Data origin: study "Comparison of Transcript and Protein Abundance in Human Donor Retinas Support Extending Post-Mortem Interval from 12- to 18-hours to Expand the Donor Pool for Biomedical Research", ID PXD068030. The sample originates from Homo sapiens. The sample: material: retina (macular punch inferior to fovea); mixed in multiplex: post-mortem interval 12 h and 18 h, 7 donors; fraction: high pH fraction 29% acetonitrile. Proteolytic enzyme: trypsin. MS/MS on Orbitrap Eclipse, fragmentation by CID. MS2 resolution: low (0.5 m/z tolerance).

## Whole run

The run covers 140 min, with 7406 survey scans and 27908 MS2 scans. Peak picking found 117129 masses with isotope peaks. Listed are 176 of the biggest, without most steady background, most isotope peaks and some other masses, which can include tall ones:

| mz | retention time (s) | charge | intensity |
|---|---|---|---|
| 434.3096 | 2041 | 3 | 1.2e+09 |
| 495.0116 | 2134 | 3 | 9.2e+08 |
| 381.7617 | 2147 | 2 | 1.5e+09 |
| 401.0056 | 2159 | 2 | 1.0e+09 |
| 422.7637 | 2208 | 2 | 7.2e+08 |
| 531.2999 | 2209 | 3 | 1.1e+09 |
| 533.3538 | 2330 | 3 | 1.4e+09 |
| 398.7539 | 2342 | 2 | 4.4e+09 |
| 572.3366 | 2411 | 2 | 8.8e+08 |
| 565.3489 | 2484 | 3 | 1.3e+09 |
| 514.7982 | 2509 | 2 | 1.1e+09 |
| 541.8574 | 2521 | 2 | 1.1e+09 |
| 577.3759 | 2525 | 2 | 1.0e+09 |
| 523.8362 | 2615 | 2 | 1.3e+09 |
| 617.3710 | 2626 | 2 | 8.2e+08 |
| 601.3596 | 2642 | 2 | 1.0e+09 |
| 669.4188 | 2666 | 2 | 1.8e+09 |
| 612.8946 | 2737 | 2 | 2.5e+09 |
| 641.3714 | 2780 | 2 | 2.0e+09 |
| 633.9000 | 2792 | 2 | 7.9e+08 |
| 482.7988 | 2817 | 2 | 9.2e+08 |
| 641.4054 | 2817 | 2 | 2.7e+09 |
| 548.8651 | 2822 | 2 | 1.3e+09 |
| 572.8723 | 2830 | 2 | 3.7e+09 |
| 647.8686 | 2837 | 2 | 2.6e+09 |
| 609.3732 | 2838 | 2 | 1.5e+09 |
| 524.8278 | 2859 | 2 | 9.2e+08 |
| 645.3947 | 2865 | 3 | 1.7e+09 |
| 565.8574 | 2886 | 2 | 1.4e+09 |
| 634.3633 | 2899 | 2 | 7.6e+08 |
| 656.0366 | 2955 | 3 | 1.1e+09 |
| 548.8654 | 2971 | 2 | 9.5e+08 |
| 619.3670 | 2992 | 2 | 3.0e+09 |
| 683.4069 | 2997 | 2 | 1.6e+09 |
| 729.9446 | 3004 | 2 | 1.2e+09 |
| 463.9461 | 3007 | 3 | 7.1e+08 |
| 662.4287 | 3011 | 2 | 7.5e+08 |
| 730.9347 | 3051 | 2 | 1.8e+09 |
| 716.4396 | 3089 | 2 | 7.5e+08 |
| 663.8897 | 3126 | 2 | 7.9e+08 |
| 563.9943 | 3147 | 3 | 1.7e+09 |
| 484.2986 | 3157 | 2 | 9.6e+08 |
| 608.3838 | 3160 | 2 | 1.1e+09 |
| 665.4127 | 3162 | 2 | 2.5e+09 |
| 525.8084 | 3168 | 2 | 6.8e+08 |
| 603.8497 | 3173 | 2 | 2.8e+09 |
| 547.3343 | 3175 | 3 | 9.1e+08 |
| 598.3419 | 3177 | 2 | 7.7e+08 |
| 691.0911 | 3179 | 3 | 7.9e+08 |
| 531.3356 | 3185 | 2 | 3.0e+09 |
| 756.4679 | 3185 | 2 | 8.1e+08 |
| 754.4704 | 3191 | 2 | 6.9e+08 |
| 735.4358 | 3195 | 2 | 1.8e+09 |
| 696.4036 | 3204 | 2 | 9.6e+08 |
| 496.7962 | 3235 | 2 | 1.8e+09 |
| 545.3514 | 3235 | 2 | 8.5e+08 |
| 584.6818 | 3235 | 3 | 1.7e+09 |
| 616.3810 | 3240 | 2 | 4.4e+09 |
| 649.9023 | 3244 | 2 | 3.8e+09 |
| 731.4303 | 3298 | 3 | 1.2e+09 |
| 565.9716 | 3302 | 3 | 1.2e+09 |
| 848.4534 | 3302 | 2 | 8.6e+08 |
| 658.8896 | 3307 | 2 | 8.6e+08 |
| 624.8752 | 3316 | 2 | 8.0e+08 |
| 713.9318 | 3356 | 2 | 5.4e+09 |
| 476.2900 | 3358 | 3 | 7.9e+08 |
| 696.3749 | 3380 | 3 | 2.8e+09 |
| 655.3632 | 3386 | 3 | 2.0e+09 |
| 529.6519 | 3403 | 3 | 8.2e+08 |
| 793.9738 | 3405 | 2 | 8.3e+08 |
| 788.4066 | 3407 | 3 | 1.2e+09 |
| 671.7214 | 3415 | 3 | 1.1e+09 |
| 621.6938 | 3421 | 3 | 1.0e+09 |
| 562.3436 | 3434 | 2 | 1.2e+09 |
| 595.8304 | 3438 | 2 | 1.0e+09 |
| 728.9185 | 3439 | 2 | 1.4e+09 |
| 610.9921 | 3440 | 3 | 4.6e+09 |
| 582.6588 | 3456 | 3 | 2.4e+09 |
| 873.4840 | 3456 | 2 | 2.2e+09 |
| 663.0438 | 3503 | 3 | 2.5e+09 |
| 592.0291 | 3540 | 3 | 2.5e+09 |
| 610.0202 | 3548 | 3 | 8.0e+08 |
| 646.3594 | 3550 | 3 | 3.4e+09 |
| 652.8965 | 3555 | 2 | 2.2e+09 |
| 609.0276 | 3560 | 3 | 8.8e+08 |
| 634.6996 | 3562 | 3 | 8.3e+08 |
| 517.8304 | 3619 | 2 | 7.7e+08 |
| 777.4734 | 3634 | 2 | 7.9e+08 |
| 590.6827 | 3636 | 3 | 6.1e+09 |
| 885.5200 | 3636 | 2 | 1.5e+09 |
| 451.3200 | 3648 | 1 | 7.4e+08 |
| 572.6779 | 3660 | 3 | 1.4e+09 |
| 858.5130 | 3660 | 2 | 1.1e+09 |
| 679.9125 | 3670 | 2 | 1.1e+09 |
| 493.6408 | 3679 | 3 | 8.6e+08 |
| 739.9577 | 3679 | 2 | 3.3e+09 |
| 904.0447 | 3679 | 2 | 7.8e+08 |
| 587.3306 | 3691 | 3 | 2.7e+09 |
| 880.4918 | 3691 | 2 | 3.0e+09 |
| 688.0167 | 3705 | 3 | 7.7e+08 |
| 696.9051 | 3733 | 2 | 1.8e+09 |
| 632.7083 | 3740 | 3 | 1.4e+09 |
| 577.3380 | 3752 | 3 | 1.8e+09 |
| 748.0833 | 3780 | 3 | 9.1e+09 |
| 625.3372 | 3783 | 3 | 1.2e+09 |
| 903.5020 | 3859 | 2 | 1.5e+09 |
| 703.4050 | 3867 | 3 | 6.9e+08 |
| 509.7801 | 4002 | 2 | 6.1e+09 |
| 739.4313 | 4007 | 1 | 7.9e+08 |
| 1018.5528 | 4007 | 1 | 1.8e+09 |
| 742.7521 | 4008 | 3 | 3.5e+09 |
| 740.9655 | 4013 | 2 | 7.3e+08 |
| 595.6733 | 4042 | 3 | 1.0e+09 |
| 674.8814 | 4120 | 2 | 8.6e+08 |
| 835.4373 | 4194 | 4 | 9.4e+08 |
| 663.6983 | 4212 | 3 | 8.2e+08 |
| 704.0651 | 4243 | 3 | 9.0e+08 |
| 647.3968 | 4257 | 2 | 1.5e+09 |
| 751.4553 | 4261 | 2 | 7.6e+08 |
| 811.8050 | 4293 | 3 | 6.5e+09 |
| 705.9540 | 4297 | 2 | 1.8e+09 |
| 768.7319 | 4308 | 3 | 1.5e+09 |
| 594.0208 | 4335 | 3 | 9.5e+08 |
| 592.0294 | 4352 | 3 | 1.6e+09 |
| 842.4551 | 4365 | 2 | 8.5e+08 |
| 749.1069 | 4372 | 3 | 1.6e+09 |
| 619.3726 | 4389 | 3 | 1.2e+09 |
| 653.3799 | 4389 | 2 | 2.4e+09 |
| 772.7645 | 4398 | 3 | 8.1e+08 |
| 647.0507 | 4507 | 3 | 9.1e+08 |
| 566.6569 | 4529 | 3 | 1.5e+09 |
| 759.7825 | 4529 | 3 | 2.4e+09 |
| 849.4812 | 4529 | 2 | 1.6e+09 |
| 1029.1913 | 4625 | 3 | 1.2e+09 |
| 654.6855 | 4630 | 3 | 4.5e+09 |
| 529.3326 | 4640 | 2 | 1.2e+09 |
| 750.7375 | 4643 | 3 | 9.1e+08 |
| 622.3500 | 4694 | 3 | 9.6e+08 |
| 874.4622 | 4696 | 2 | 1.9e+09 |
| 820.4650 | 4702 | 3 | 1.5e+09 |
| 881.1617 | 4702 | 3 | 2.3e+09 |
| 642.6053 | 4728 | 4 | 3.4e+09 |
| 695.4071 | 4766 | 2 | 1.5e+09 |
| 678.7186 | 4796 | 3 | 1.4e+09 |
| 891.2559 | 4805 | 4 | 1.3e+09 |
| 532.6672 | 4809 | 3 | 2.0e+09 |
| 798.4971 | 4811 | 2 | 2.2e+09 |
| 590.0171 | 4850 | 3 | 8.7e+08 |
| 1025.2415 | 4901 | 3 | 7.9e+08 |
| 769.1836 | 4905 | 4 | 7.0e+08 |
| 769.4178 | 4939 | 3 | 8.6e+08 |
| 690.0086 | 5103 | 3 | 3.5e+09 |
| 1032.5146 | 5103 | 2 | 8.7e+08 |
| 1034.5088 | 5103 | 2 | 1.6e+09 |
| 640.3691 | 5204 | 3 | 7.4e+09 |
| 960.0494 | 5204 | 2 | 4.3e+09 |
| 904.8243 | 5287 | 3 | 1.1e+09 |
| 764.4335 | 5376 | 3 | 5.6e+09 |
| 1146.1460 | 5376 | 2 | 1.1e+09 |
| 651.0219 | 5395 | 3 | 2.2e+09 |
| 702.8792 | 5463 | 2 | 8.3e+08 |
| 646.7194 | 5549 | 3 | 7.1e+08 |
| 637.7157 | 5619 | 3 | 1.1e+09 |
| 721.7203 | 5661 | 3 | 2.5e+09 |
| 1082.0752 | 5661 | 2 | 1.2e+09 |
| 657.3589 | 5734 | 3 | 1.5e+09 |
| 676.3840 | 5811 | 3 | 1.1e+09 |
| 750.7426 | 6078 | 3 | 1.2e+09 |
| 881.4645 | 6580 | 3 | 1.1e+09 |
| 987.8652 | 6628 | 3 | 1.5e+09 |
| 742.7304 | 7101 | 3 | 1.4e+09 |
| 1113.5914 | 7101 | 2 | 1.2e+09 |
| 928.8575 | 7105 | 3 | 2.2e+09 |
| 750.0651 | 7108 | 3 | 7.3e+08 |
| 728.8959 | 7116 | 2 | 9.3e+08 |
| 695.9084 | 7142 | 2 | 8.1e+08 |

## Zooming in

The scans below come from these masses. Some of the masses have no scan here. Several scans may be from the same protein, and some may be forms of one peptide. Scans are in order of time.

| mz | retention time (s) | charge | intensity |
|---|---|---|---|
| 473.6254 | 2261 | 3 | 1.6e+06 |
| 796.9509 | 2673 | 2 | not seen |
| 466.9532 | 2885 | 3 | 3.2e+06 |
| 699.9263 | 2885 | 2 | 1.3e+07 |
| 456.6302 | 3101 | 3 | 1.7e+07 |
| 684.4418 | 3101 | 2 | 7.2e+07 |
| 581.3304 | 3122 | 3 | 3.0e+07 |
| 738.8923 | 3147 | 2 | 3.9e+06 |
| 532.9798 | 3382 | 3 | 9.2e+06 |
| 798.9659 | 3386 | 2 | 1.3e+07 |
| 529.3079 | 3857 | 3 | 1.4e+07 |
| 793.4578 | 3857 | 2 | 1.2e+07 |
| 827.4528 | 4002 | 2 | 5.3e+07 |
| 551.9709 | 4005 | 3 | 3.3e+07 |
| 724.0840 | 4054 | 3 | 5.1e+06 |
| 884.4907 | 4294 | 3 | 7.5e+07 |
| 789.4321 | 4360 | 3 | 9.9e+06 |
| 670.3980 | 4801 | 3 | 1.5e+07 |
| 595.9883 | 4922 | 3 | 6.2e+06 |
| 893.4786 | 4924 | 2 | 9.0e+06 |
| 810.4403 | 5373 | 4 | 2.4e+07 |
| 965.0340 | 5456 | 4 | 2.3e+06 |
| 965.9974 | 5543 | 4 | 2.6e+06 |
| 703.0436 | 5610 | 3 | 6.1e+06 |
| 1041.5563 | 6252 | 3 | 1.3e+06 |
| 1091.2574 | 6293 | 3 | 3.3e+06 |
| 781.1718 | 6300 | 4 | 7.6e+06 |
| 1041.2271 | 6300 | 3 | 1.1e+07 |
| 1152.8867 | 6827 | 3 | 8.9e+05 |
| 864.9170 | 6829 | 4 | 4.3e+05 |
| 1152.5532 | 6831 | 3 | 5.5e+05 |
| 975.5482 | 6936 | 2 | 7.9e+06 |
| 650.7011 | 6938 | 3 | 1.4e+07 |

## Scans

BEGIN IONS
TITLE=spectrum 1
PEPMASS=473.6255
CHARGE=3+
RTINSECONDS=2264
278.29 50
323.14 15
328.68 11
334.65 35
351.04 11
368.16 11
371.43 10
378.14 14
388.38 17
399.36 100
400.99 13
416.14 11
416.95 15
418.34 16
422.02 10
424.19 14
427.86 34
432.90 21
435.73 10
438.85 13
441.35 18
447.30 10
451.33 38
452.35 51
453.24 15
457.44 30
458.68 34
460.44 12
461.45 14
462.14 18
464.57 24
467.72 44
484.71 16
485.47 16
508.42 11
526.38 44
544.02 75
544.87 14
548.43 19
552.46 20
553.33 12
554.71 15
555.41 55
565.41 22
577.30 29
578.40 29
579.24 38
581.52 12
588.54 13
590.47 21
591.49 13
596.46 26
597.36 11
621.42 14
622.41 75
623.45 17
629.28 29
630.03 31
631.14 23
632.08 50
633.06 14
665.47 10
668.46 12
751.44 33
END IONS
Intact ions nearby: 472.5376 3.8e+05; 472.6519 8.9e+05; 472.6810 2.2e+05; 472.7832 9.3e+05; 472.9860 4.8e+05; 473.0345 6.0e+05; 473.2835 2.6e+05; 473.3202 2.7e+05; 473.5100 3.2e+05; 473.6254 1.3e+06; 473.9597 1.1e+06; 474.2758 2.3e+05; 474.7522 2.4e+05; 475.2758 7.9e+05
Rank 1: [+304.2071]-LHLEGNK[+304.2071]
Reliability: almost certain
Ions assigned: 451.33: y1, 565.41: y2, 622.41: y3, 751.44: y4, 432.90: y5(2+), 418.34: b1, 555.41: b2, 278.29: b2(2+), 668.46: b3, 399.36: b4(2+), 427.86: b5(2+), 334.65: y6(3+) or b3(2+), 467.72: p-18(3+), 623.45: y3+i

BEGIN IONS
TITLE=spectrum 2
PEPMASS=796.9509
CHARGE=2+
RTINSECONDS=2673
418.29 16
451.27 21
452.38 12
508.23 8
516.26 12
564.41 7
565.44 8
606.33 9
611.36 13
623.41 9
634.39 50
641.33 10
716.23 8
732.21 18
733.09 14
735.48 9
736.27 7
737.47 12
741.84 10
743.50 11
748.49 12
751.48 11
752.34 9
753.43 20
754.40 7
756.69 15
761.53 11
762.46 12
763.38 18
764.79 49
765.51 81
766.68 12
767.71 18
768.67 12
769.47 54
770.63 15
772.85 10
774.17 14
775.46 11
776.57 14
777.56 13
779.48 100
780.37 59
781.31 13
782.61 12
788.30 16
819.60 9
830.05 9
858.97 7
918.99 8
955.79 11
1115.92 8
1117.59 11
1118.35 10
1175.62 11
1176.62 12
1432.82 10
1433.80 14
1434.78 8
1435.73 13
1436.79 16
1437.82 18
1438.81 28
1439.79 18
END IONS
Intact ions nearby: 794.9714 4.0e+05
Rank 1: [+304.2071]-LTTQAYC[+57.0215]K[+304.2071]
Reliability: more likely than not
Ions assigned: 451.27: y1, 611.36: y2, 774.17: y3, 1175.62: y7, 418.29: b1, 748.49: b4, 819.60: b5

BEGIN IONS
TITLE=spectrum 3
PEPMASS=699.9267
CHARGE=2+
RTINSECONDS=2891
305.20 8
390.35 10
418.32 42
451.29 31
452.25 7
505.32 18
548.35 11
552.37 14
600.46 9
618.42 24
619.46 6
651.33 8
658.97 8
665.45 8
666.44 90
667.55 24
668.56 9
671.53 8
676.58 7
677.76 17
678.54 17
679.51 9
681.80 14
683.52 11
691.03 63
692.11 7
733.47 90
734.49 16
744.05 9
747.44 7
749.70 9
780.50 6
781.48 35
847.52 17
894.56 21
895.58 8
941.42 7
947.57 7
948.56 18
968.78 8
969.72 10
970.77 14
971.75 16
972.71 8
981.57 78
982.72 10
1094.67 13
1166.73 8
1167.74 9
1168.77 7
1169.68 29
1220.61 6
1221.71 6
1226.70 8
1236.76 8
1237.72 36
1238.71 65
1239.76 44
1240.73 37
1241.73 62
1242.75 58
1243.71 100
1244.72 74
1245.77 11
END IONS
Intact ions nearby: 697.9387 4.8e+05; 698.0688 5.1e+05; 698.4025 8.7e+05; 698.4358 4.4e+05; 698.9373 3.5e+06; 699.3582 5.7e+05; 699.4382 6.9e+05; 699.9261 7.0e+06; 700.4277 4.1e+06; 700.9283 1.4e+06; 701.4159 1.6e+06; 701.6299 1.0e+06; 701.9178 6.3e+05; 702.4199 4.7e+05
Rank 1: [+304.2071]-LSLDNTK[+304.2071]
Reliability: almost certain
Ions assigned: 451.29: y1, 552.37: y2, 666.44: y3, 781.48: y4, 894.56: y5, 981.57: y6, 418.32: b1, 505.32: b2, 618.42: b3, 733.47: b4, 847.52: b5, 948.56: b6, 600.46: b3-18, 390.35: a1, 691.03: p-18(2+), 452.25: y1+i, 619.46: b3+i, 667.55: y3+i, 734.49: b4+i, 895.58: y5+i, 982.72: y6+i

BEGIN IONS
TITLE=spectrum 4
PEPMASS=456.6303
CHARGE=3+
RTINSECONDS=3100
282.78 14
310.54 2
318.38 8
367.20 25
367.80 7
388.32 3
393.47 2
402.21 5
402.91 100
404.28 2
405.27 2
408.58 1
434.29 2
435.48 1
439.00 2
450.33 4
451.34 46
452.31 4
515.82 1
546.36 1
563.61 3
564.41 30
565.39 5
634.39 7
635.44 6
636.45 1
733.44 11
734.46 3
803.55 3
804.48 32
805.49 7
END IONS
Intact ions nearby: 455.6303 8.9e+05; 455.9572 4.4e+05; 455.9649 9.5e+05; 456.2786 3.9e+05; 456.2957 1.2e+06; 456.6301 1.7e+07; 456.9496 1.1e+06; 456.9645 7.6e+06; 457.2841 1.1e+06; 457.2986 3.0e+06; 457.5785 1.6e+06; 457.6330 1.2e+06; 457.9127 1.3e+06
Rank 1: [+304.2071]-VTEVALK[+304.2071]
Reliability: highly likely
Ions assigned: 451.34: y1, 564.41: y2, 282.78: y2(2+), 318.38: y3(2+), 367.80: y4(2+), 404.28: b1, 634.39: b3, 733.44: b4, 367.20: b4(2+), 804.48: b5, 402.91: b5(2+), 450.33: b6-18(2+), 452.31: y1+i, 565.39: y2+i, 805.49: b5+i

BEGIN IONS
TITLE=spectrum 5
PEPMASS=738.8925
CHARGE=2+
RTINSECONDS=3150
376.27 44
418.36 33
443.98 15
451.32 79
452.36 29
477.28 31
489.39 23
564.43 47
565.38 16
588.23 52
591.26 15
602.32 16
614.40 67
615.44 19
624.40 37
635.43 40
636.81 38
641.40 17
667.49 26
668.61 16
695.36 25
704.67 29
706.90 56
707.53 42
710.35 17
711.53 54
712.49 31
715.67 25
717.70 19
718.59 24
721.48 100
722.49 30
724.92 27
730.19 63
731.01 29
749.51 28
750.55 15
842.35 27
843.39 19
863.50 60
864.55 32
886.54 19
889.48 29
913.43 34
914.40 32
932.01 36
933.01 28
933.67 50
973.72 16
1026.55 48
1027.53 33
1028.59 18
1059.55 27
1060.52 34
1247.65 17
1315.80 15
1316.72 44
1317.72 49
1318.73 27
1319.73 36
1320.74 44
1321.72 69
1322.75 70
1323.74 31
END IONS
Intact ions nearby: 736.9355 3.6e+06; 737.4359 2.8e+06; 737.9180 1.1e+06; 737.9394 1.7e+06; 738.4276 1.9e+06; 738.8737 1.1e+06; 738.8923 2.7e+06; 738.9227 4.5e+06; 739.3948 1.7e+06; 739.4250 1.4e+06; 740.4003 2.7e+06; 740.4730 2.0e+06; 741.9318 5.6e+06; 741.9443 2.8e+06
Rank 1: no peptide assigned

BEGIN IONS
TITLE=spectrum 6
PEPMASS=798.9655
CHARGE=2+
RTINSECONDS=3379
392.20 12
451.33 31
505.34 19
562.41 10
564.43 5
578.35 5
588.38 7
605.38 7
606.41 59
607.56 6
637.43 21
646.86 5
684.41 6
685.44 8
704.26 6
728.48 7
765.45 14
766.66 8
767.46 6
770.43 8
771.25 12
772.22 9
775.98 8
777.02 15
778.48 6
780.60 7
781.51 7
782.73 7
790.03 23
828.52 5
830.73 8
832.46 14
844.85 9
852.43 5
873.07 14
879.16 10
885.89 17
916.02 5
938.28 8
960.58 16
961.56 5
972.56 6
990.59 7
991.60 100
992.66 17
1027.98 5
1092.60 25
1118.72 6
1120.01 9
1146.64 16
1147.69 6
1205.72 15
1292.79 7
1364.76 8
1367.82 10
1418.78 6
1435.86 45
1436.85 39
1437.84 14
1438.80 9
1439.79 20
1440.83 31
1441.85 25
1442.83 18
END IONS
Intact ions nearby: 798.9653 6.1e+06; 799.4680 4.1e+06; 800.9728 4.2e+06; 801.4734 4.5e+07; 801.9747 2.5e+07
Rank 1: [+304.2071]-SLTPEQWK[+304.2071]
Reliability: almost certain
Ions assigned: 451.33: y1, 637.43: y2, 765.45: y3, 991.60: y5, 1092.60: y6, 1205.72: y7, 392.20: b1, 505.34: b2, 606.41: b3, 832.46: b5, 960.58: b6, 1146.64: b7, 588.38: b3-18, 685.44: b4-18, 578.35: a3, 1118.72: a7, 790.03: p-18(2+), 607.56: b3+i, 961.56: b6+i, 992.66: y5+i, 1147.69: b7+i

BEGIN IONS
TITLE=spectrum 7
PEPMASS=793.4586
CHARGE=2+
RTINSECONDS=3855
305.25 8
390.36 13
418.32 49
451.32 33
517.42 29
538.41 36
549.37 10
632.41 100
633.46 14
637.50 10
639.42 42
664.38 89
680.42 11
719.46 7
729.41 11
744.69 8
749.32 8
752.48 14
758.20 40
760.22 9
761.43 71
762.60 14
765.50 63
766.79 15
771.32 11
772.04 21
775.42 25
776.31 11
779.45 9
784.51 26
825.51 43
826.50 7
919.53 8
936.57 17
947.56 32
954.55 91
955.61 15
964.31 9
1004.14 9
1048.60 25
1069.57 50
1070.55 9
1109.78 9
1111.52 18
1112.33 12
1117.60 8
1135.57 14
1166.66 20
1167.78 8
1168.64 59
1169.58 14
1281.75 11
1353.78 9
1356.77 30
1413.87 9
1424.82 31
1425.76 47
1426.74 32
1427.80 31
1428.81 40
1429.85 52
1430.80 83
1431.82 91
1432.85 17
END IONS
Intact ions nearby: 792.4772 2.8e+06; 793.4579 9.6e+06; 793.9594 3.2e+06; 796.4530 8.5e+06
Rank 1: [+304.2071]-LVDEWTSK[+304.2071]
Reliability: almost certain
Ions assigned: 451.32: y1, 538.41: y2, 639.42: y3, 825.51: y4, 954.55: y5, 1069.57: y6, 1168.64: y7, 418.32: b1, 517.42: b2, 632.41: b3, 761.43: b4, 947.56: b5, 1048.60: b6, 1135.57: b7, 936.57: y5-18, 1117.60: b7-18, 390.36: a1, 919.53: a5, 784.51: p-18(2+), 633.46: b3+i, 762.60: b4+i, 826.50: y4+i, 955.61: y5+i, 1070.55: y6+i, 1169.58: y7+i

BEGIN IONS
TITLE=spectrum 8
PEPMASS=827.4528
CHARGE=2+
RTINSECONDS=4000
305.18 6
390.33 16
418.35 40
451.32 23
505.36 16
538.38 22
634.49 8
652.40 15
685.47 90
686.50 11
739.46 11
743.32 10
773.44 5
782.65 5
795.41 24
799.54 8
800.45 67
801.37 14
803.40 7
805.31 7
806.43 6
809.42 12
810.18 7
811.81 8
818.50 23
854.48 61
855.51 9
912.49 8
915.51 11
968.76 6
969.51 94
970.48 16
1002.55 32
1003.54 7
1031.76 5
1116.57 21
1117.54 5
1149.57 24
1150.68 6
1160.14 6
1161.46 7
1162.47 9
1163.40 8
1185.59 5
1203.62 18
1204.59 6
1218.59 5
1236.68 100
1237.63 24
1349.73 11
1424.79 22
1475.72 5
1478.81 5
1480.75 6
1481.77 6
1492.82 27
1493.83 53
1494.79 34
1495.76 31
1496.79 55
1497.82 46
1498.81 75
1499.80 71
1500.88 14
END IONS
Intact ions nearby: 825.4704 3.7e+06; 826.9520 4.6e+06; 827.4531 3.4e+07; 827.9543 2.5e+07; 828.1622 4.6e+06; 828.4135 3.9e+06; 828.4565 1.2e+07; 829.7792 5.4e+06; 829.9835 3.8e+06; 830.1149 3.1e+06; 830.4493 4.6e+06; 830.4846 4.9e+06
Rank 1: [+304.2071]-ISFSDDFSK[+304.2071]
Reliability: almost certain
Ions assigned: 451.32: y1, 538.38: y2, 685.47: y3, 800.45: y4, 915.51: y5, 1002.55: y6, 1149.57: y7, 1236.68: y8, 418.35: b1, 505.36: b2, 652.40: b3, 739.46: b4, 854.48: b5, 969.51: b6, 1116.57: b7, 1203.62: b8, 1218.59: y8-18, 634.49: b3-18, 1185.59: b8-18, 390.33: a1, 818.50: p-18(2+), 686.50: y3+i, 801.37: y4+i, 855.51: b5+i, 970.48: b6+i, 1003.54: y6+i, 1117.54: b7+i, 1150.68: y7+i, 1204.59: b8+i, 1237.63: y8+i

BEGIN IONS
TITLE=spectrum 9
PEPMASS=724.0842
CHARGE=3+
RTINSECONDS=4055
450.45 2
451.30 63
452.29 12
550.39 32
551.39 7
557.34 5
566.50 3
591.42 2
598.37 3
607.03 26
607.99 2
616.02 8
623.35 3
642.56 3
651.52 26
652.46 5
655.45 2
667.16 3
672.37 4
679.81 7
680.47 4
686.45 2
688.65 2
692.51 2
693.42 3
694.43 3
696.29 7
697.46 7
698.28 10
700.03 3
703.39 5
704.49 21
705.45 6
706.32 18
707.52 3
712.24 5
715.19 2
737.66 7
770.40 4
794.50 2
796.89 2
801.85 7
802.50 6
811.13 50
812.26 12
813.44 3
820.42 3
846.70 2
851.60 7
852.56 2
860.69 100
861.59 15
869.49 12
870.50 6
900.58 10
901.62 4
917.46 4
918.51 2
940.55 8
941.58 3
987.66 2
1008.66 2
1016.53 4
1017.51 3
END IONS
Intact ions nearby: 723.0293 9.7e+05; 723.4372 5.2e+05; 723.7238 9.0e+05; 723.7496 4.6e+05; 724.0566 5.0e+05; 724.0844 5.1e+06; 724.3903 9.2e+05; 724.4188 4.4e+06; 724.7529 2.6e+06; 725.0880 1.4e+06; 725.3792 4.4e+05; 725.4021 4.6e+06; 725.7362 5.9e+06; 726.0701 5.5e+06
Rank 1: [+304.2071]-QASLPVSGSVAGDFVK[+304.2071]
Reliability: almost certain
Ions assigned: 451.30: y1, 550.39: y2, 869.49: y5, 940.55: y6, 591.42: b3, 704.49: b4, 900.58: b6, 987.66: b7, 651.52: b11(2+), 811.13: b14(2+), 860.69: b15(2+), 794.50: y4-18, 686.45: b4-18, 607.03: b10-18(2+), 452.29: y1+i, 551.39: y2+i, 705.45: b4+i, 870.50: y5+i, 901.62: b6+i, 941.58: y6+i

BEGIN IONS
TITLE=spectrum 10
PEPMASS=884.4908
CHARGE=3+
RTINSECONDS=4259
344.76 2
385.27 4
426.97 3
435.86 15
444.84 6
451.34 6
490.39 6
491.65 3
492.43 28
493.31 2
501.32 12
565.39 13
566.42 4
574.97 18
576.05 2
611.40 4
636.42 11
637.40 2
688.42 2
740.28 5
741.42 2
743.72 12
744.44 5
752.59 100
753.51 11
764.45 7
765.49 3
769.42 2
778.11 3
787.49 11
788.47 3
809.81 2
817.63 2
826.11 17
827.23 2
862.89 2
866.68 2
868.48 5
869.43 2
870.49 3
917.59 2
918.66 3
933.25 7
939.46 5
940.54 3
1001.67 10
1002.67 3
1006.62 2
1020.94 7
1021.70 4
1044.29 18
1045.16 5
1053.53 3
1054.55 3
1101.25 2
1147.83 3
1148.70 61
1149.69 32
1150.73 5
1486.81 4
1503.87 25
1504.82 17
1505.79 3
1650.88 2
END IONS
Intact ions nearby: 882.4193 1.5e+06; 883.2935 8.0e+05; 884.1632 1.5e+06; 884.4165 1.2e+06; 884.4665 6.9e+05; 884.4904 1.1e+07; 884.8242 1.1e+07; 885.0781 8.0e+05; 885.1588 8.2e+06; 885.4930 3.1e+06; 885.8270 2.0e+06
Rank 1: [+304.2071]-ANPTVTLFPPSSEELQANK[+304.2071]
Reliability: almost certain
Ions assigned: 451.34: y1, 565.39: y2, 636.42: y3, 764.45: y4, 1006.62: y6, 1503.87: y11, 752.59: y11(2+), 1650.88: y12, 826.11: y12(2+), 933.25: y14(2+), 490.39: b2, 688.42: b4, 787.49: b5, 1001.67: b7, 501.32: b7(2+), 1148.70: b8, 574.97: b8(2+), 1044.29: b17(2+), 1101.25: b18(2+), 1486.81: y11-17, 870.49: b6-18, 566.42: y2+i, 637.40: y3+i, 765.49: y4+i, 788.47: b5+i, 1002.67: b7+i, 1149.69: b8+i, 1504.82: y11+i

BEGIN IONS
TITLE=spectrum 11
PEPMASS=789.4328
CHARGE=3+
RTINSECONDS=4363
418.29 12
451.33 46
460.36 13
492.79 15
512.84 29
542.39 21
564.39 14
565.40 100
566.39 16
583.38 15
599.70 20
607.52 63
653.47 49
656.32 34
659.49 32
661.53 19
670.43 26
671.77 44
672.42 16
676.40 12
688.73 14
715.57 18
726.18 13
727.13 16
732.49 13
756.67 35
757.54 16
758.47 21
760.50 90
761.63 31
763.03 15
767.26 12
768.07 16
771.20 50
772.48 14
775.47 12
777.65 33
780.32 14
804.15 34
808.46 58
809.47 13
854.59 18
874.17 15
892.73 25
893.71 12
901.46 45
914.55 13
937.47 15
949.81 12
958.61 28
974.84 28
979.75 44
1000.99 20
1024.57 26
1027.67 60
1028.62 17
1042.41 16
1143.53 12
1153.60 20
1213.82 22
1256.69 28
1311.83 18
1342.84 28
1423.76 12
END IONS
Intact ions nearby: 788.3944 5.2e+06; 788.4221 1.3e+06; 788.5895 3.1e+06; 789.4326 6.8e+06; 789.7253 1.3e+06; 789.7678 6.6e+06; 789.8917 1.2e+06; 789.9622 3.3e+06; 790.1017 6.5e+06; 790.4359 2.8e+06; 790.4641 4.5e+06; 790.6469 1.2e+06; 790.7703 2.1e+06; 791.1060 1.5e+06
Rank 1: [+304.2071]-IIQTPGLWESEN[+0.9840]QNK[+304.2071]
Reliability: more likely than not
Other candidates: [+304.2071]-IIQTPGLWESENQ[+0.9840]NK[+304.2071] - less likely; [+304.2071]-IIQTPGLWESENQN[+0.9840]K[+304.2071] - less likely
Localization is not certain.
Ions assigned for the leading candidate: 451.33: y1, 565.40: y2, 808.46: y4, 937.47: y5, 1024.57: y6, 512.84: y6(2+), 1153.60: y7, 670.43: y8(2+), 727.13: y9(2+), 804.15: y11(2+), 854.59: y12(2+), 418.29: b1, 659.49: b3, 760.50: b4, 914.55: b6, 1027.67: b7, 1213.82: b8, 607.52: b8(2+), 1342.84: b9, 671.77: b9(2+), 715.57: b10(2+), 901.46: b13(2+), 958.61: b14(2+), 676.40: y3-17, 661.53: y8-18(2+), 771.20: b11-18(2+), 892.73: b13-18(2+), 732.49: a4, 566.39: y2+i, 761.63: b4+i, 809.47: y4+i, 1028.62: b7+i

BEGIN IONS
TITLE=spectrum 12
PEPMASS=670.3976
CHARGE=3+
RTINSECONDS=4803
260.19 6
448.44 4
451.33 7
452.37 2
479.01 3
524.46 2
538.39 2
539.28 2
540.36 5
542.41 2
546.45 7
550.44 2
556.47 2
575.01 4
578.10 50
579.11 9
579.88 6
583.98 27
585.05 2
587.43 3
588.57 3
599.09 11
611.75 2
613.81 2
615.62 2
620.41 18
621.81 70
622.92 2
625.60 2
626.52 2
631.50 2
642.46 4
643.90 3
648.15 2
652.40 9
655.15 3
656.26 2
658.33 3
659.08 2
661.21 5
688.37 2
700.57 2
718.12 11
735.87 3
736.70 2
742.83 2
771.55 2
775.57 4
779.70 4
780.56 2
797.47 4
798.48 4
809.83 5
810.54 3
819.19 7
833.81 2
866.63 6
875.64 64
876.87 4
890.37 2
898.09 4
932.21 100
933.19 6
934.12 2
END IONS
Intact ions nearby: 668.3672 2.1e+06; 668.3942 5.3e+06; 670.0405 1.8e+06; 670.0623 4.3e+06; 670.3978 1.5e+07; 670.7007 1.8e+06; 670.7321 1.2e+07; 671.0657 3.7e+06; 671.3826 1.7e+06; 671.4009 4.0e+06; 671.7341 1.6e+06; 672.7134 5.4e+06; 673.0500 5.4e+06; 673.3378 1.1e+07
Rank 1: [+304.2071]-SAK[+304.2071]PETVIDSLLQ
Reliability: highly likely
Ions assigned: 260.19: y2, 688.37: y6, 718.12: b8(2+), 775.57: b9(2+), 819.19: b10(2+), 875.64: b11(2+), 932.21: b12(2+), 652.40: b7-18(2+)

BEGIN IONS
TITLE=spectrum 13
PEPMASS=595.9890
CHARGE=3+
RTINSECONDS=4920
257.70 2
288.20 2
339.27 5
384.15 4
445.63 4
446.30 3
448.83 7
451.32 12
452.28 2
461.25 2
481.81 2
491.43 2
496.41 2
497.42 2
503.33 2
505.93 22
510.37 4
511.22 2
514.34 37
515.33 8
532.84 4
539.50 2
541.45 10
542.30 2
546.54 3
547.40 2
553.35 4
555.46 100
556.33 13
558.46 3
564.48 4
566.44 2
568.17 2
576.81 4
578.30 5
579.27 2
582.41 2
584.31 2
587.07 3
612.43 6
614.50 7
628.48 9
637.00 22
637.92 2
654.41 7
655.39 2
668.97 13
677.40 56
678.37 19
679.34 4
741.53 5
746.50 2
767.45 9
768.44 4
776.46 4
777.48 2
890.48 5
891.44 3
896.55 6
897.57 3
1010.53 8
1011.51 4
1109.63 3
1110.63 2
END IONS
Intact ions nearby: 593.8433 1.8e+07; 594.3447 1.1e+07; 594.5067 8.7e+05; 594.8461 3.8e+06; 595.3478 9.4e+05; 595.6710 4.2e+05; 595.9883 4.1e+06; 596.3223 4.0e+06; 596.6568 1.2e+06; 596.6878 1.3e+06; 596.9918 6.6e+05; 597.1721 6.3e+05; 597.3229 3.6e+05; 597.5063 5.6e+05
Rank 1: [+304.2071]-WYLENVYPELR
Reliability: almost certain
Ions assigned: 288.20: y2, 514.34: y4, 257.70: y4(2+), 677.40: y5, 339.27: y5(2+), 776.46: y6, 890.48: y7, 510.37: y8(2+), 654.41: b2, 767.45: b3, 896.55: b4, 1010.53: b5, 505.93: b5(2+), 1109.63: b6, 555.46: b6(2+), 637.00: b7(2+), 515.33: y4+i, 655.39: b2+i, 678.37: y5+i, 768.44: b3+i, 777.48: y6+i, 891.44: y7+i, 897.57: b4+i, 1011.51: b5+i, 1110.63: b6+i

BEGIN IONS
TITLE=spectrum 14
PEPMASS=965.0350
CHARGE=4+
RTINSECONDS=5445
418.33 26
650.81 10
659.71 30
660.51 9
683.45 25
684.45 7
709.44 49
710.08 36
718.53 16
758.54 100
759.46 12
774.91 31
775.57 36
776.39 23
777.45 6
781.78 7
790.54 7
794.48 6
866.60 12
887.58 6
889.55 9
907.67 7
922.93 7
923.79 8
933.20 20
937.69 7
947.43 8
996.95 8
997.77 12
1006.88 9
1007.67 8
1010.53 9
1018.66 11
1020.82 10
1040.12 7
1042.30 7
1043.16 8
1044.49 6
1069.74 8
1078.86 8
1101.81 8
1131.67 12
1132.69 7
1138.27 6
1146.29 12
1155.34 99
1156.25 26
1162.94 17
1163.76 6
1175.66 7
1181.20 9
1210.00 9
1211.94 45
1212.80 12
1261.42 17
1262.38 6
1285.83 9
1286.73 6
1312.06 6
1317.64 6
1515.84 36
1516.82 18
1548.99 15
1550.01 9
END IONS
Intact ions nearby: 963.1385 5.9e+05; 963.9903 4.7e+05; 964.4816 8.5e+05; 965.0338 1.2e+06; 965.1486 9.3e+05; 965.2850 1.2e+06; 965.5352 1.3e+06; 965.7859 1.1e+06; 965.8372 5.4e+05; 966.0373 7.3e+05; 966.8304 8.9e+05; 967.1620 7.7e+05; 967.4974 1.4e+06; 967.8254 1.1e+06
Rank 1: [+304.2071]-LPPAPGPLSTTVIPGAAPTLSVPTPDPESEK[+304.2071]PD
Reliability: highly likely
Ions assigned: 1317.64: y9, 659.71: y9(2+), 710.08: y10(2+), 1515.84: y11, 758.54: y11(2+), 1006.88: y16(2+), 1155.34: y20(2+), 1211.94: y21(2+), 1261.42: y22(2+), 1312.06: y23(2+), 418.33: b1, 683.45: b4, 718.53: b12(2+), 1548.99: b13, 774.91: b13(2+), 887.58: b16(2+), 922.93: b17(2+), 1078.86: b20(2+), 1146.29: y20-18(2+), 1162.94: b22-18(2+), 684.45: b4+i, 1516.82: y11+i, 1550.01: b13+i

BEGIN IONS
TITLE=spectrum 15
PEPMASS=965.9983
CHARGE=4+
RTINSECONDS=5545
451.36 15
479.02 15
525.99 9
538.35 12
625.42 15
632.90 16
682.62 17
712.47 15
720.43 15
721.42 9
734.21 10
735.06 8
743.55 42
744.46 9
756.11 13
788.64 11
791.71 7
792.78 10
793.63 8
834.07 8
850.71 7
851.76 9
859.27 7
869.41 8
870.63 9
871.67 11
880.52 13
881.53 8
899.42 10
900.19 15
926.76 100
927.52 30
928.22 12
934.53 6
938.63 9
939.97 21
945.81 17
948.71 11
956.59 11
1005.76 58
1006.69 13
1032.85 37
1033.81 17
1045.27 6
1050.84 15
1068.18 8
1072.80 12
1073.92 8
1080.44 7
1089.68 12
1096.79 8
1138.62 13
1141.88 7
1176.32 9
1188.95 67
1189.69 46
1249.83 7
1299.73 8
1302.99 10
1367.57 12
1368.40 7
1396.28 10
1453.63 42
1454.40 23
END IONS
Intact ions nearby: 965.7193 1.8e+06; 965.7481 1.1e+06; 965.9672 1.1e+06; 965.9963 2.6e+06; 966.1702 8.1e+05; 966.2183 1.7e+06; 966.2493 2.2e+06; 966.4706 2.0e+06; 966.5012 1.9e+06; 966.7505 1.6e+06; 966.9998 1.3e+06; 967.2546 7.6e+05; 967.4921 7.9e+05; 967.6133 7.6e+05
Rank 1: [+304.2071]-LQLEYVDVVFANRPDPNTPMEGDPFSSSK[+304.2071]
Reliability: almost certain
Ions assigned: 451.36: y1, 538.35: y2, 625.42: y3, 712.47: y4, 859.27: y5, 956.59: y6, 479.02: y6(2+), 743.55: y11(2+), 899.42: y14(2+), 1005.76: y16(2+), 1176.32: y19(2+), 1249.83: y20(2+), 788.64: b4, 1050.84: b6, 791.71: b11(2+), 926.76: b13(2+), 1032.85: b15(2+), 1188.95: b18(2+), 1302.99: b20(2+), 1367.57: b21(2+), 1453.63: b23(2+), 938.63: y6-18, 934.53: b5-17

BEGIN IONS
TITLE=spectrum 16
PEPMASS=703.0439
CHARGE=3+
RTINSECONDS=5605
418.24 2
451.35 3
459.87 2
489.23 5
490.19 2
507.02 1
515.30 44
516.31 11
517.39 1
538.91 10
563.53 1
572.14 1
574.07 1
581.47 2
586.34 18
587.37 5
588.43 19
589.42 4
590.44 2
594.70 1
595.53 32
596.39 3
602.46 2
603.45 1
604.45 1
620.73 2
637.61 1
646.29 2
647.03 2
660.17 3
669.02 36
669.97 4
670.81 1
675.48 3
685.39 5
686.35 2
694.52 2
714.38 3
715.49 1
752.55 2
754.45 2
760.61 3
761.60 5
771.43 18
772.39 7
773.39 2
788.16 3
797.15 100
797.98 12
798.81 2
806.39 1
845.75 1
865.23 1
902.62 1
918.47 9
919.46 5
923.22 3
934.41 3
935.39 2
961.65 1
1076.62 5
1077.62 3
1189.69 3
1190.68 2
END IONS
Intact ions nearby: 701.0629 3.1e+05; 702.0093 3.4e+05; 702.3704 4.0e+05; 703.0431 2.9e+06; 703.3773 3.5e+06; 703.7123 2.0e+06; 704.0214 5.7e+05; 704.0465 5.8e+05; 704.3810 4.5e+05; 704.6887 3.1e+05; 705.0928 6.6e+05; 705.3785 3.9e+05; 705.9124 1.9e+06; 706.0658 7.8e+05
Rank 1: [+304.2071]-ALVPFEDLFGQAPGGER
Reliability: almost certain
Ions assigned: 515.30: y5, 586.34: y6, 714.38: y7, 771.43: y8, 918.47: y9, 459.87: y9(2+), 760.61: y14(2+), 489.23: b2, 588.43: b3, 685.39: b4, 1076.62: b7, 538.91: b7(2+), 1189.69: b8, 595.53: b8(2+), 669.02: b9(2+), 761.60: b11(2+), 797.15: b12(2+), 490.19: b2+i, 587.37: y6+i, 589.42: b3+i, 686.35: b4+i, 715.49: y7+i, 772.39: y8+i, 919.46: y9+i, 1077.62: b7+i, 1190.68: b8+i

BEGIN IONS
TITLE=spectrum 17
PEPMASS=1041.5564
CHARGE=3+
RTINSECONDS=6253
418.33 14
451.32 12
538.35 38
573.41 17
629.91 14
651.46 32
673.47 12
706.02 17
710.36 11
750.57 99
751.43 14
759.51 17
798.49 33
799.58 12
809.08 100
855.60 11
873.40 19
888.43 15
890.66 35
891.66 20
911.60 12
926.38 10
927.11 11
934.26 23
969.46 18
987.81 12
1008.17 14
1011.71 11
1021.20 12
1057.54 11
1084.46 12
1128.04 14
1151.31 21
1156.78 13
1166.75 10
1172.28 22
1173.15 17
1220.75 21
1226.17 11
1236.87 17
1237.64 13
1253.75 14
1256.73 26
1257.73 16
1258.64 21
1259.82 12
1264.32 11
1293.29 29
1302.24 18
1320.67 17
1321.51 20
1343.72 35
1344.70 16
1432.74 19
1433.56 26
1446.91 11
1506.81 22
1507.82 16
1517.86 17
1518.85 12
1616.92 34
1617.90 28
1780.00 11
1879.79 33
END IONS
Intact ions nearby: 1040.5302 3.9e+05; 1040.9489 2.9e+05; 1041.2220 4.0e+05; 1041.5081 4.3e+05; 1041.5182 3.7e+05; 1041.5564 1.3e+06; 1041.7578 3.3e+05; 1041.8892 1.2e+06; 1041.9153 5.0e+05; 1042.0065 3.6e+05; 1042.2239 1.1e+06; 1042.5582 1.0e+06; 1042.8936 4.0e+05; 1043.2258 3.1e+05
Rank 1: [+304.2071]-IPLQMEELSTAVYSN[+0.9840]DDLFISK[+304.2071]
Reliability: highly likely
Ions assigned: 451.32: y1, 538.35: y2, 651.46: y3, 798.49: y4, 911.60: y5, 1256.73: y8, 1343.72: y9, 1506.81: y10, 418.33: b1, 1258.64: b8, 629.91: b8(2+), 1446.91: b10, 1517.86: b11, 759.51: b11(2+), 1616.92: b12, 809.08: b12(2+), 1780.00: b13, 890.66: b13(2+), 934.26: b14(2+), 1236.87: b19(2+), 1293.29: b20(2+), 750.57: b11-18(2+), 799.58: y4+i, 1257.73: y8+i, 1259.82: b8+i, 1344.70: y9+i, 1507.82: y10+i, 1518.85: b11+i, 1617.90: b12+i

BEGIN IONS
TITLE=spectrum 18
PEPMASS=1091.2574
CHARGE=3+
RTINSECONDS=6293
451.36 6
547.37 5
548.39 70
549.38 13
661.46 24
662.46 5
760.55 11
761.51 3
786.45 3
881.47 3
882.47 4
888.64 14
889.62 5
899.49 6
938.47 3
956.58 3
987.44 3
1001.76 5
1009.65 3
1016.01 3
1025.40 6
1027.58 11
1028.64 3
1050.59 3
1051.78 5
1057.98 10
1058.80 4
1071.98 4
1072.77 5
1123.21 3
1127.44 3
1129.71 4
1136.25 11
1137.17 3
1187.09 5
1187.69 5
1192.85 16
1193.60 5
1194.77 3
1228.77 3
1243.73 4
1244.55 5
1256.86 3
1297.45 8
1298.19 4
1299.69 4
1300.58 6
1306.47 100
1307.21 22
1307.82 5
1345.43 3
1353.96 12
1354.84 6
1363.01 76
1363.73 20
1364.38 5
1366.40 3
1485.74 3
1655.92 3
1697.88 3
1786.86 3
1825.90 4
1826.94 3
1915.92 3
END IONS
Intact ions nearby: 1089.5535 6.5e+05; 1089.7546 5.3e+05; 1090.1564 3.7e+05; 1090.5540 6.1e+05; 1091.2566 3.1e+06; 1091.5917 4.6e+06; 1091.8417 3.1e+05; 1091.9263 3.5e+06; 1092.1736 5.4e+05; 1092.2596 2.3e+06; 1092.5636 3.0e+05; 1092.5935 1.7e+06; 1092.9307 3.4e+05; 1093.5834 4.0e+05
Rank 1: NEGVSSVLLGASNADQLMENIGAIQVLPK[+304.2071]
Reliability: almost certain
Ions assigned: 451.36: y1, 548.39: y2, 661.46: y3, 760.55: y4, 888.64: y5, 1001.76: y6, 1072.77: y7, 1129.71: y8, 1123.21: y18(2+), 1187.09: y20(2+), 1243.73: y21(2+), 786.45: b8, 899.49: b9, 956.58: b10, 1027.58: b11, 1228.77: b13, 1299.69: b14, 1655.92: b17, 1786.86: b18, 1915.92: b19, 1071.98: b21(2+), 1136.25: b23(2+), 1192.85: b24(2+), 1256.86: b25(2+), 1306.47: b26(2+), 1363.01: b27(2+), 881.47: b9-18, 882.47: b9-17, 938.47: b10-18, 1009.65: b11-18, 1297.45: b26-18(2+), 1353.96: b27-18(2+), 549.38: y2+i, 662.46: y3+i, 761.51: y4+i, 889.62: y5+i, 1028.64: b11+i

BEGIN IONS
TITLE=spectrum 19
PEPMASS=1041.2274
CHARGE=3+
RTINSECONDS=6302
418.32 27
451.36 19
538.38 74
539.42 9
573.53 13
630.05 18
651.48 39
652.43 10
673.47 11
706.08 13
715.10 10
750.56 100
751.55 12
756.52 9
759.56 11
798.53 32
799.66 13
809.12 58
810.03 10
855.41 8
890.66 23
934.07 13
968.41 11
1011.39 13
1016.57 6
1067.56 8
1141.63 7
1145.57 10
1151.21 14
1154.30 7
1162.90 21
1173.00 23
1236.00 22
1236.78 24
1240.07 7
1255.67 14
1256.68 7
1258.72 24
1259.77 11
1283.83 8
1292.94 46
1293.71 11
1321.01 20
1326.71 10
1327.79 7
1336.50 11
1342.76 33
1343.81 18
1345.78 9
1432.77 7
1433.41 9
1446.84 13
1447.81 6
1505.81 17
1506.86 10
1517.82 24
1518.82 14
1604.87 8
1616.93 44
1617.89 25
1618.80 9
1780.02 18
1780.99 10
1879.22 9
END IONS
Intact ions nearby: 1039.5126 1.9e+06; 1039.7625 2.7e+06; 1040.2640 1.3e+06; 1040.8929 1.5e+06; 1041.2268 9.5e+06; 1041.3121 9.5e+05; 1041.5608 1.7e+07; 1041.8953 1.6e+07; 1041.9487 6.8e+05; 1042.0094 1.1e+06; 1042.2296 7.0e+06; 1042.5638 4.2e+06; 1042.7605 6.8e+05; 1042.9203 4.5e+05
Relative to scan 17, this peptide measures about 0.99 Da lighter. Shared peaks include that scan's b13, b13(2+), b14(2+), b20(2+), y1, y2, y3 and y4.
Rank 1: [+304.2071]-IPLQMEELSTAVYSNDDLFISK[+304.2071]
Reliability: almost certain
Ions assigned: 451.36: y1, 538.38: y2, 651.48: y3, 798.53: y4, 1141.63: y7, 1255.67: y8, 1342.76: y9, 1505.81: y10, 1604.87: y11, 418.32: b1, 756.52: b4, 1016.57: b6, 1145.57: b7, 573.53: b7(2+), 1258.72: b8, 630.05: b8(2+), 1345.78: b9, 673.47: b9(2+), 1446.84: b10, 1517.82: b11, 759.56: b11(2+), 1616.93: b12, 809.12: b12(2+), 1780.02: b13, 890.66: b13(2+), 934.07: b14(2+), 1162.90: b18(2+), 1292.94: b20(2+), 1336.50: b21(2+), 750.56: b11-18(2+), 1283.83: b20-18(2+), 539.42: y2+i, 652.43: y3+i, 799.66: y4+i, 1256.68: y8+i, 1259.77: b8+i, 1343.81: y9+i, 1447.81: b10+i, 1506.86: y10+i, 1518.82: b11+i, 1617.89: b12+i, 1780.99: b13+i

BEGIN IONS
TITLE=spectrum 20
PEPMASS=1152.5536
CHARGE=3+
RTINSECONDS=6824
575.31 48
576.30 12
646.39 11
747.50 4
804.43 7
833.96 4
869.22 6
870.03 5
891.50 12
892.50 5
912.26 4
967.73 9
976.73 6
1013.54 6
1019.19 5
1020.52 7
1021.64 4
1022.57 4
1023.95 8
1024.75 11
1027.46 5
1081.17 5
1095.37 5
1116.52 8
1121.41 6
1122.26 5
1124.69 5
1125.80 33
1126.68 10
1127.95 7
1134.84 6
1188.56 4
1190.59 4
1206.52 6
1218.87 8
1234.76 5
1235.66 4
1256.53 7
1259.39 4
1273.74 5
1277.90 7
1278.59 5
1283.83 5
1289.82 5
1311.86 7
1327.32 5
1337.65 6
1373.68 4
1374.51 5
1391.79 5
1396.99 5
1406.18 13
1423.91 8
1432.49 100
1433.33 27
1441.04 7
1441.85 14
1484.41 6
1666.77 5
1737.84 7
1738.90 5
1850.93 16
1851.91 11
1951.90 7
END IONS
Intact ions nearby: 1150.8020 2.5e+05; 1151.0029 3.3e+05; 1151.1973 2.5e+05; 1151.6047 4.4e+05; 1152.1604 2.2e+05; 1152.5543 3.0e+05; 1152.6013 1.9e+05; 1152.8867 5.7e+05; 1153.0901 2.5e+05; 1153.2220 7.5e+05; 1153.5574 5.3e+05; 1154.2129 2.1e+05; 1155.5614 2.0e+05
Rank 1: [+304.2071]-NAENMYYFSELALTLNAWESGTAPTDSR
Reliability: almost certain
Ions assigned: 575.31: y5, 646.39: y6, 747.50: y7, 804.43: y8, 891.50: y9, 1020.52: y10, 1206.52: y11, 1391.79: y13, 1027.46: b6, 1190.59: b7, 1337.65: b8, 1666.77: b11, 1737.84: b12, 1850.93: b13, 1951.90: b14, 976.73: b14(2+), 1125.80: b17(2+), 1218.87: b18(2+), 1188.56: y11-18, 1373.68: y13-18, 1124.69: y21-18(2+), 967.73: b14-18(2+), 1023.95: b15-18(2+), 1081.17: b16-18(2+), 1116.52: b17-18(2+), 1432.49: b23-18(2+), 576.30: y5+i, 892.50: y9+i, 1021.64: y10+i, 1738.90: b12+i, 1851.91: b13+i

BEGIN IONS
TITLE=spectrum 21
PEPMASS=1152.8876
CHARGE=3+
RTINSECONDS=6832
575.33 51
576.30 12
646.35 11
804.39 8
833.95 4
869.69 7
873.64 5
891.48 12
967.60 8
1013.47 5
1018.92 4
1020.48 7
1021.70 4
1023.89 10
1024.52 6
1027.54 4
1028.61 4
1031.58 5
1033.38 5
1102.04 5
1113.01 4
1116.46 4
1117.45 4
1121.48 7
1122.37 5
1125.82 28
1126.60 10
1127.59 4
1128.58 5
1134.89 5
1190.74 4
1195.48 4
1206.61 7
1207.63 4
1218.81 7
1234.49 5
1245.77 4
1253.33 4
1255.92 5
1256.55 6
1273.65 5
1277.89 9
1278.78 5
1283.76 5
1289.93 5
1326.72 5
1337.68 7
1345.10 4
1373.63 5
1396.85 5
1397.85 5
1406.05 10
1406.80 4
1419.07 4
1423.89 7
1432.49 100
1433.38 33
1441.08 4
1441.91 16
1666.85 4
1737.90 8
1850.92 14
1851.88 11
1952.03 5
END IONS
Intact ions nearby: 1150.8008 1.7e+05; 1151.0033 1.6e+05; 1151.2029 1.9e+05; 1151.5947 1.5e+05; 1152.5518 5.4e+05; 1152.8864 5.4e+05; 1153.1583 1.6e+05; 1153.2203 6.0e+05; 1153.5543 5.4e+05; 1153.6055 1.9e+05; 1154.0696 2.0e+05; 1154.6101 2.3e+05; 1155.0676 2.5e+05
Rank 1: [+304.2071]-NAENMYYFSELALTLNAWESGTAPTDSR picked at isotope +1
Reliability: almost certain
Ions assigned: 575.33: y5, 646.35: y6, 804.39: y8, 891.48: y9, 1020.48: y10, 1206.61: y11, 1027.54: b6, 1190.74: b7, 1337.68: b8, 1666.85: b11, 1737.90: b12, 1850.92: b13, 1952.03: b14, 1125.82: b17(2+), 1218.81: b18(2+), 1326.72: b20(2+), 1406.05: b22(2+), 1373.63: y13-18, 967.60: b14-18(2+), 1023.89: b15-18(2+), 1432.49: b23-18(2+), 576.30: y5+i, 1207.63: y11+i, 1851.88: b13+i

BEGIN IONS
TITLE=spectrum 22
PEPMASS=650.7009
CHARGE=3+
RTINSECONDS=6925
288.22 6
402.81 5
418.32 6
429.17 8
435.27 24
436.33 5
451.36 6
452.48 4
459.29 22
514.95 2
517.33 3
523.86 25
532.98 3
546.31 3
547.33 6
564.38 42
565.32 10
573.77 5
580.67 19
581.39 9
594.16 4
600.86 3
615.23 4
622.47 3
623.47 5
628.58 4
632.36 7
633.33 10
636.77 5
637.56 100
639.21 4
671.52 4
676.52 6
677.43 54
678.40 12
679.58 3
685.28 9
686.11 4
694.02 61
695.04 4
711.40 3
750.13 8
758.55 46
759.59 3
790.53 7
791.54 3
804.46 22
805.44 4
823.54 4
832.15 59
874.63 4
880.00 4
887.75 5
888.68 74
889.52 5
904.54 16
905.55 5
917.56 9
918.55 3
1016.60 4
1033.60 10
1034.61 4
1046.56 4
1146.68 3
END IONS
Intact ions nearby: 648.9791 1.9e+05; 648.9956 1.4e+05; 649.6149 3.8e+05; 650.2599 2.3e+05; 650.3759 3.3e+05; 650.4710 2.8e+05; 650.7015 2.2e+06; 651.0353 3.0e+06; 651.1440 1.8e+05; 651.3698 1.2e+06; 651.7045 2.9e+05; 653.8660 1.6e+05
Rank 1: [+304.2071]-LEEQLENLIEFIR
Reliability: almost certain
Ions assigned: 288.22: y2, 435.27: y3, 564.38: y4, 677.43: y5, 790.53: y6, 904.54: y7, 1033.60: y8, 517.33: y8(2+), 1146.68: y9, 573.77: y9(2+), 418.32: b1, 676.52: b3, 804.46: b4, 917.56: b5, 459.29: b5(2+), 1046.56: b6, 523.86: b6(2+), 580.67: b7(2+), 637.56: b8(2+), 694.02: b9(2+), 758.55: b10(2+), 832.15: b11(2+), 888.68: b12(2+), 546.31: y4-18, 1016.60: y8-17, 436.33: y3+i, 565.32: y4+i, 678.40: y5+i, 791.54: y6+i, 805.44: b4+i, 905.55: y7+i, 918.55: b5+i, 1034.61: y8+i

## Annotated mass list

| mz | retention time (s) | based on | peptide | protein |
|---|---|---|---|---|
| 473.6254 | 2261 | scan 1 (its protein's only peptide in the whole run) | [+304.2071]-LHLEGNK[+304.2071] | LRG1 (rests on one peptide) |
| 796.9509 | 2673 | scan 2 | [+304.2071]-LTTQAYC[+57.0215]K[+304.2071] (uncertain) | EMC8, if the peptide is right |
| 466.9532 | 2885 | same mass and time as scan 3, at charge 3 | [+304.2071]-LSLDNTK[+304.2071] | RTN4 |
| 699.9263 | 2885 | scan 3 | [+304.2071]-LSLDNTK[+304.2071] | RTN4 |
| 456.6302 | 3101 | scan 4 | [+304.2071]-VTEVALK[+304.2071] | - |
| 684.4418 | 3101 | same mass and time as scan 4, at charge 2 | [+304.2071]-VTEVALK[+304.2071] | - |
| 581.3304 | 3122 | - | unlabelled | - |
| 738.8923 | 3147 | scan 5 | unlabelled | - |
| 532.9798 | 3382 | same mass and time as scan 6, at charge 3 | [+304.2071]-SLTPEQWK[+304.2071] | Immunoglobulin lambda-1 light chain (P0DOX8) (or a close relative) |
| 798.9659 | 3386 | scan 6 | [+304.2071]-SLTPEQWK[+304.2071] | Immunoglobulin lambda-1 light chain (P0DOX8) (or a close relative) |
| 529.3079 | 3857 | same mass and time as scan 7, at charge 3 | [+304.2071]-LVDEWTSK[+304.2071] | WNK2 |
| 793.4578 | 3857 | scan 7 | [+304.2071]-LVDEWTSK[+304.2071] | WNK2 |
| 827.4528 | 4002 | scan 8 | [+304.2071]-ISFSDDFSK[+304.2071] | RTN4 |
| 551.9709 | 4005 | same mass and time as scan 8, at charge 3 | [+304.2071]-ISFSDDFSK[+304.2071] | RTN4 |
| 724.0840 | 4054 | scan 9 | [+304.2071]-QASLPVSGSVAGDFVK[+304.2071] | WNK2 |
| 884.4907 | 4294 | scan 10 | [+304.2071]-ANPTVTLFPPSSEELQANK[+304.2071] | Immunoglobulin lambda-1 light chain (P0DOX8) (or a close relative) |
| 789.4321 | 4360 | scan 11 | [+304.2071]-IIQTPGLWESEN[+0.9840]QNK[+304.2071] (site uncertain) | RAB18 |
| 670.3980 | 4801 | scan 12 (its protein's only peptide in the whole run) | [+304.2071]-SAK[+304.2071]PETVIDSLLQ | KIF3A (rests on one peptide) |
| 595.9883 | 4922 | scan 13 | [+304.2071]-WYLENVYPELR | GALNT2 |
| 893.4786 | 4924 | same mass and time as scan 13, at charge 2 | [+304.2071]-WYLENVYPELR | GALNT2 |
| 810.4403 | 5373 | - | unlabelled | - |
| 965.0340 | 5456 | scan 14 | [+304.2071]-LPPAPGPLSTTVIPGAAPTLSVPTPDPESEK[+304.2071]PD | a variant or close relative of WNK2 |
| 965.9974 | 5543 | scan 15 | [+304.2071]-LQLEYVDVVFANRPDPNTPMEGDPFSSSK[+304.2071] | KCNAB2 |
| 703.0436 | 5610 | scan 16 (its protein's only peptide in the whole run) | [+304.2071]-ALVPFEDLFGQAPGGER | ECSIT (rests on one peptide) |
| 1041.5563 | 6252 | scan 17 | [+304.2071]-IPLQMEELSTAVYSN[+0.9840]DDLFISK[+304.2071] | RTN4 |
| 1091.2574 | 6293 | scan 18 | NEGVSSVLLGASNADQLMENIGAIQVLPK[+304.2071] | KCNAB2 (or a close relative) |
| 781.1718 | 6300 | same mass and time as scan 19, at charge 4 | [+304.2071]-IPLQMEELSTAVYSNDDLFISK[+304.2071] | RTN4 |
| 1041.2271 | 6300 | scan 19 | [+304.2071]-IPLQMEELSTAVYSNDDLFISK[+304.2071] | RTN4 |
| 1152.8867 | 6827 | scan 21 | [+304.2071]-NAENMYYFSELALTLNAWESGTAPTDSR picked at isotope +1 | OSBP |
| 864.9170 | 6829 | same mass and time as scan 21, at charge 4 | [+304.2071]-NAENMYYFSELALTLNAWESGTAPTDSR picked at isotope +1 | OSBP |
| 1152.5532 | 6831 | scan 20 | [+304.2071]-NAENMYYFSELALTLNAWESGTAPTDSR | OSBP |
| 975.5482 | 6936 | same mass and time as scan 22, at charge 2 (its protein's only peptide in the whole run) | [+304.2071]-LEEQLENLIEFIR | PMVK (rests on one peptide) |
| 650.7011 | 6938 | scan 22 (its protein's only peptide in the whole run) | [+304.2071]-LEEQLENLIEFIR | PMVK (rests on one peptide) |

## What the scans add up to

- Scans 3, 8, 17 and 19: 3 peptides of Reticulon-4 (RTN4, Q9NQC3). These scans cover residues 805-811, 828-849 and 932-940 of its 1192 residues.
- Scans 6 and 10: 2 peptides of Immunoglobulin lambda-1 light chain (P0DOX8). These scans cover residues 115-133 and 183-190 of its 216 residues. Each could also come from a close relative.
- Scans 7, 9 and 14: 3 peptides of Serine/threonine-protein kinase WNK2 (WNK2, Q9Y3S1) or of its close relatives.
- Scans 15 and 18: 2 peptides of Isoform 3 of Voltage-gated potassium channel subunit beta-2 (KCNAB2, Q13303-3). These scans cover residues 180-208 and 362-390 of its 415 residues. 1 of the peptides could also come from a close relative.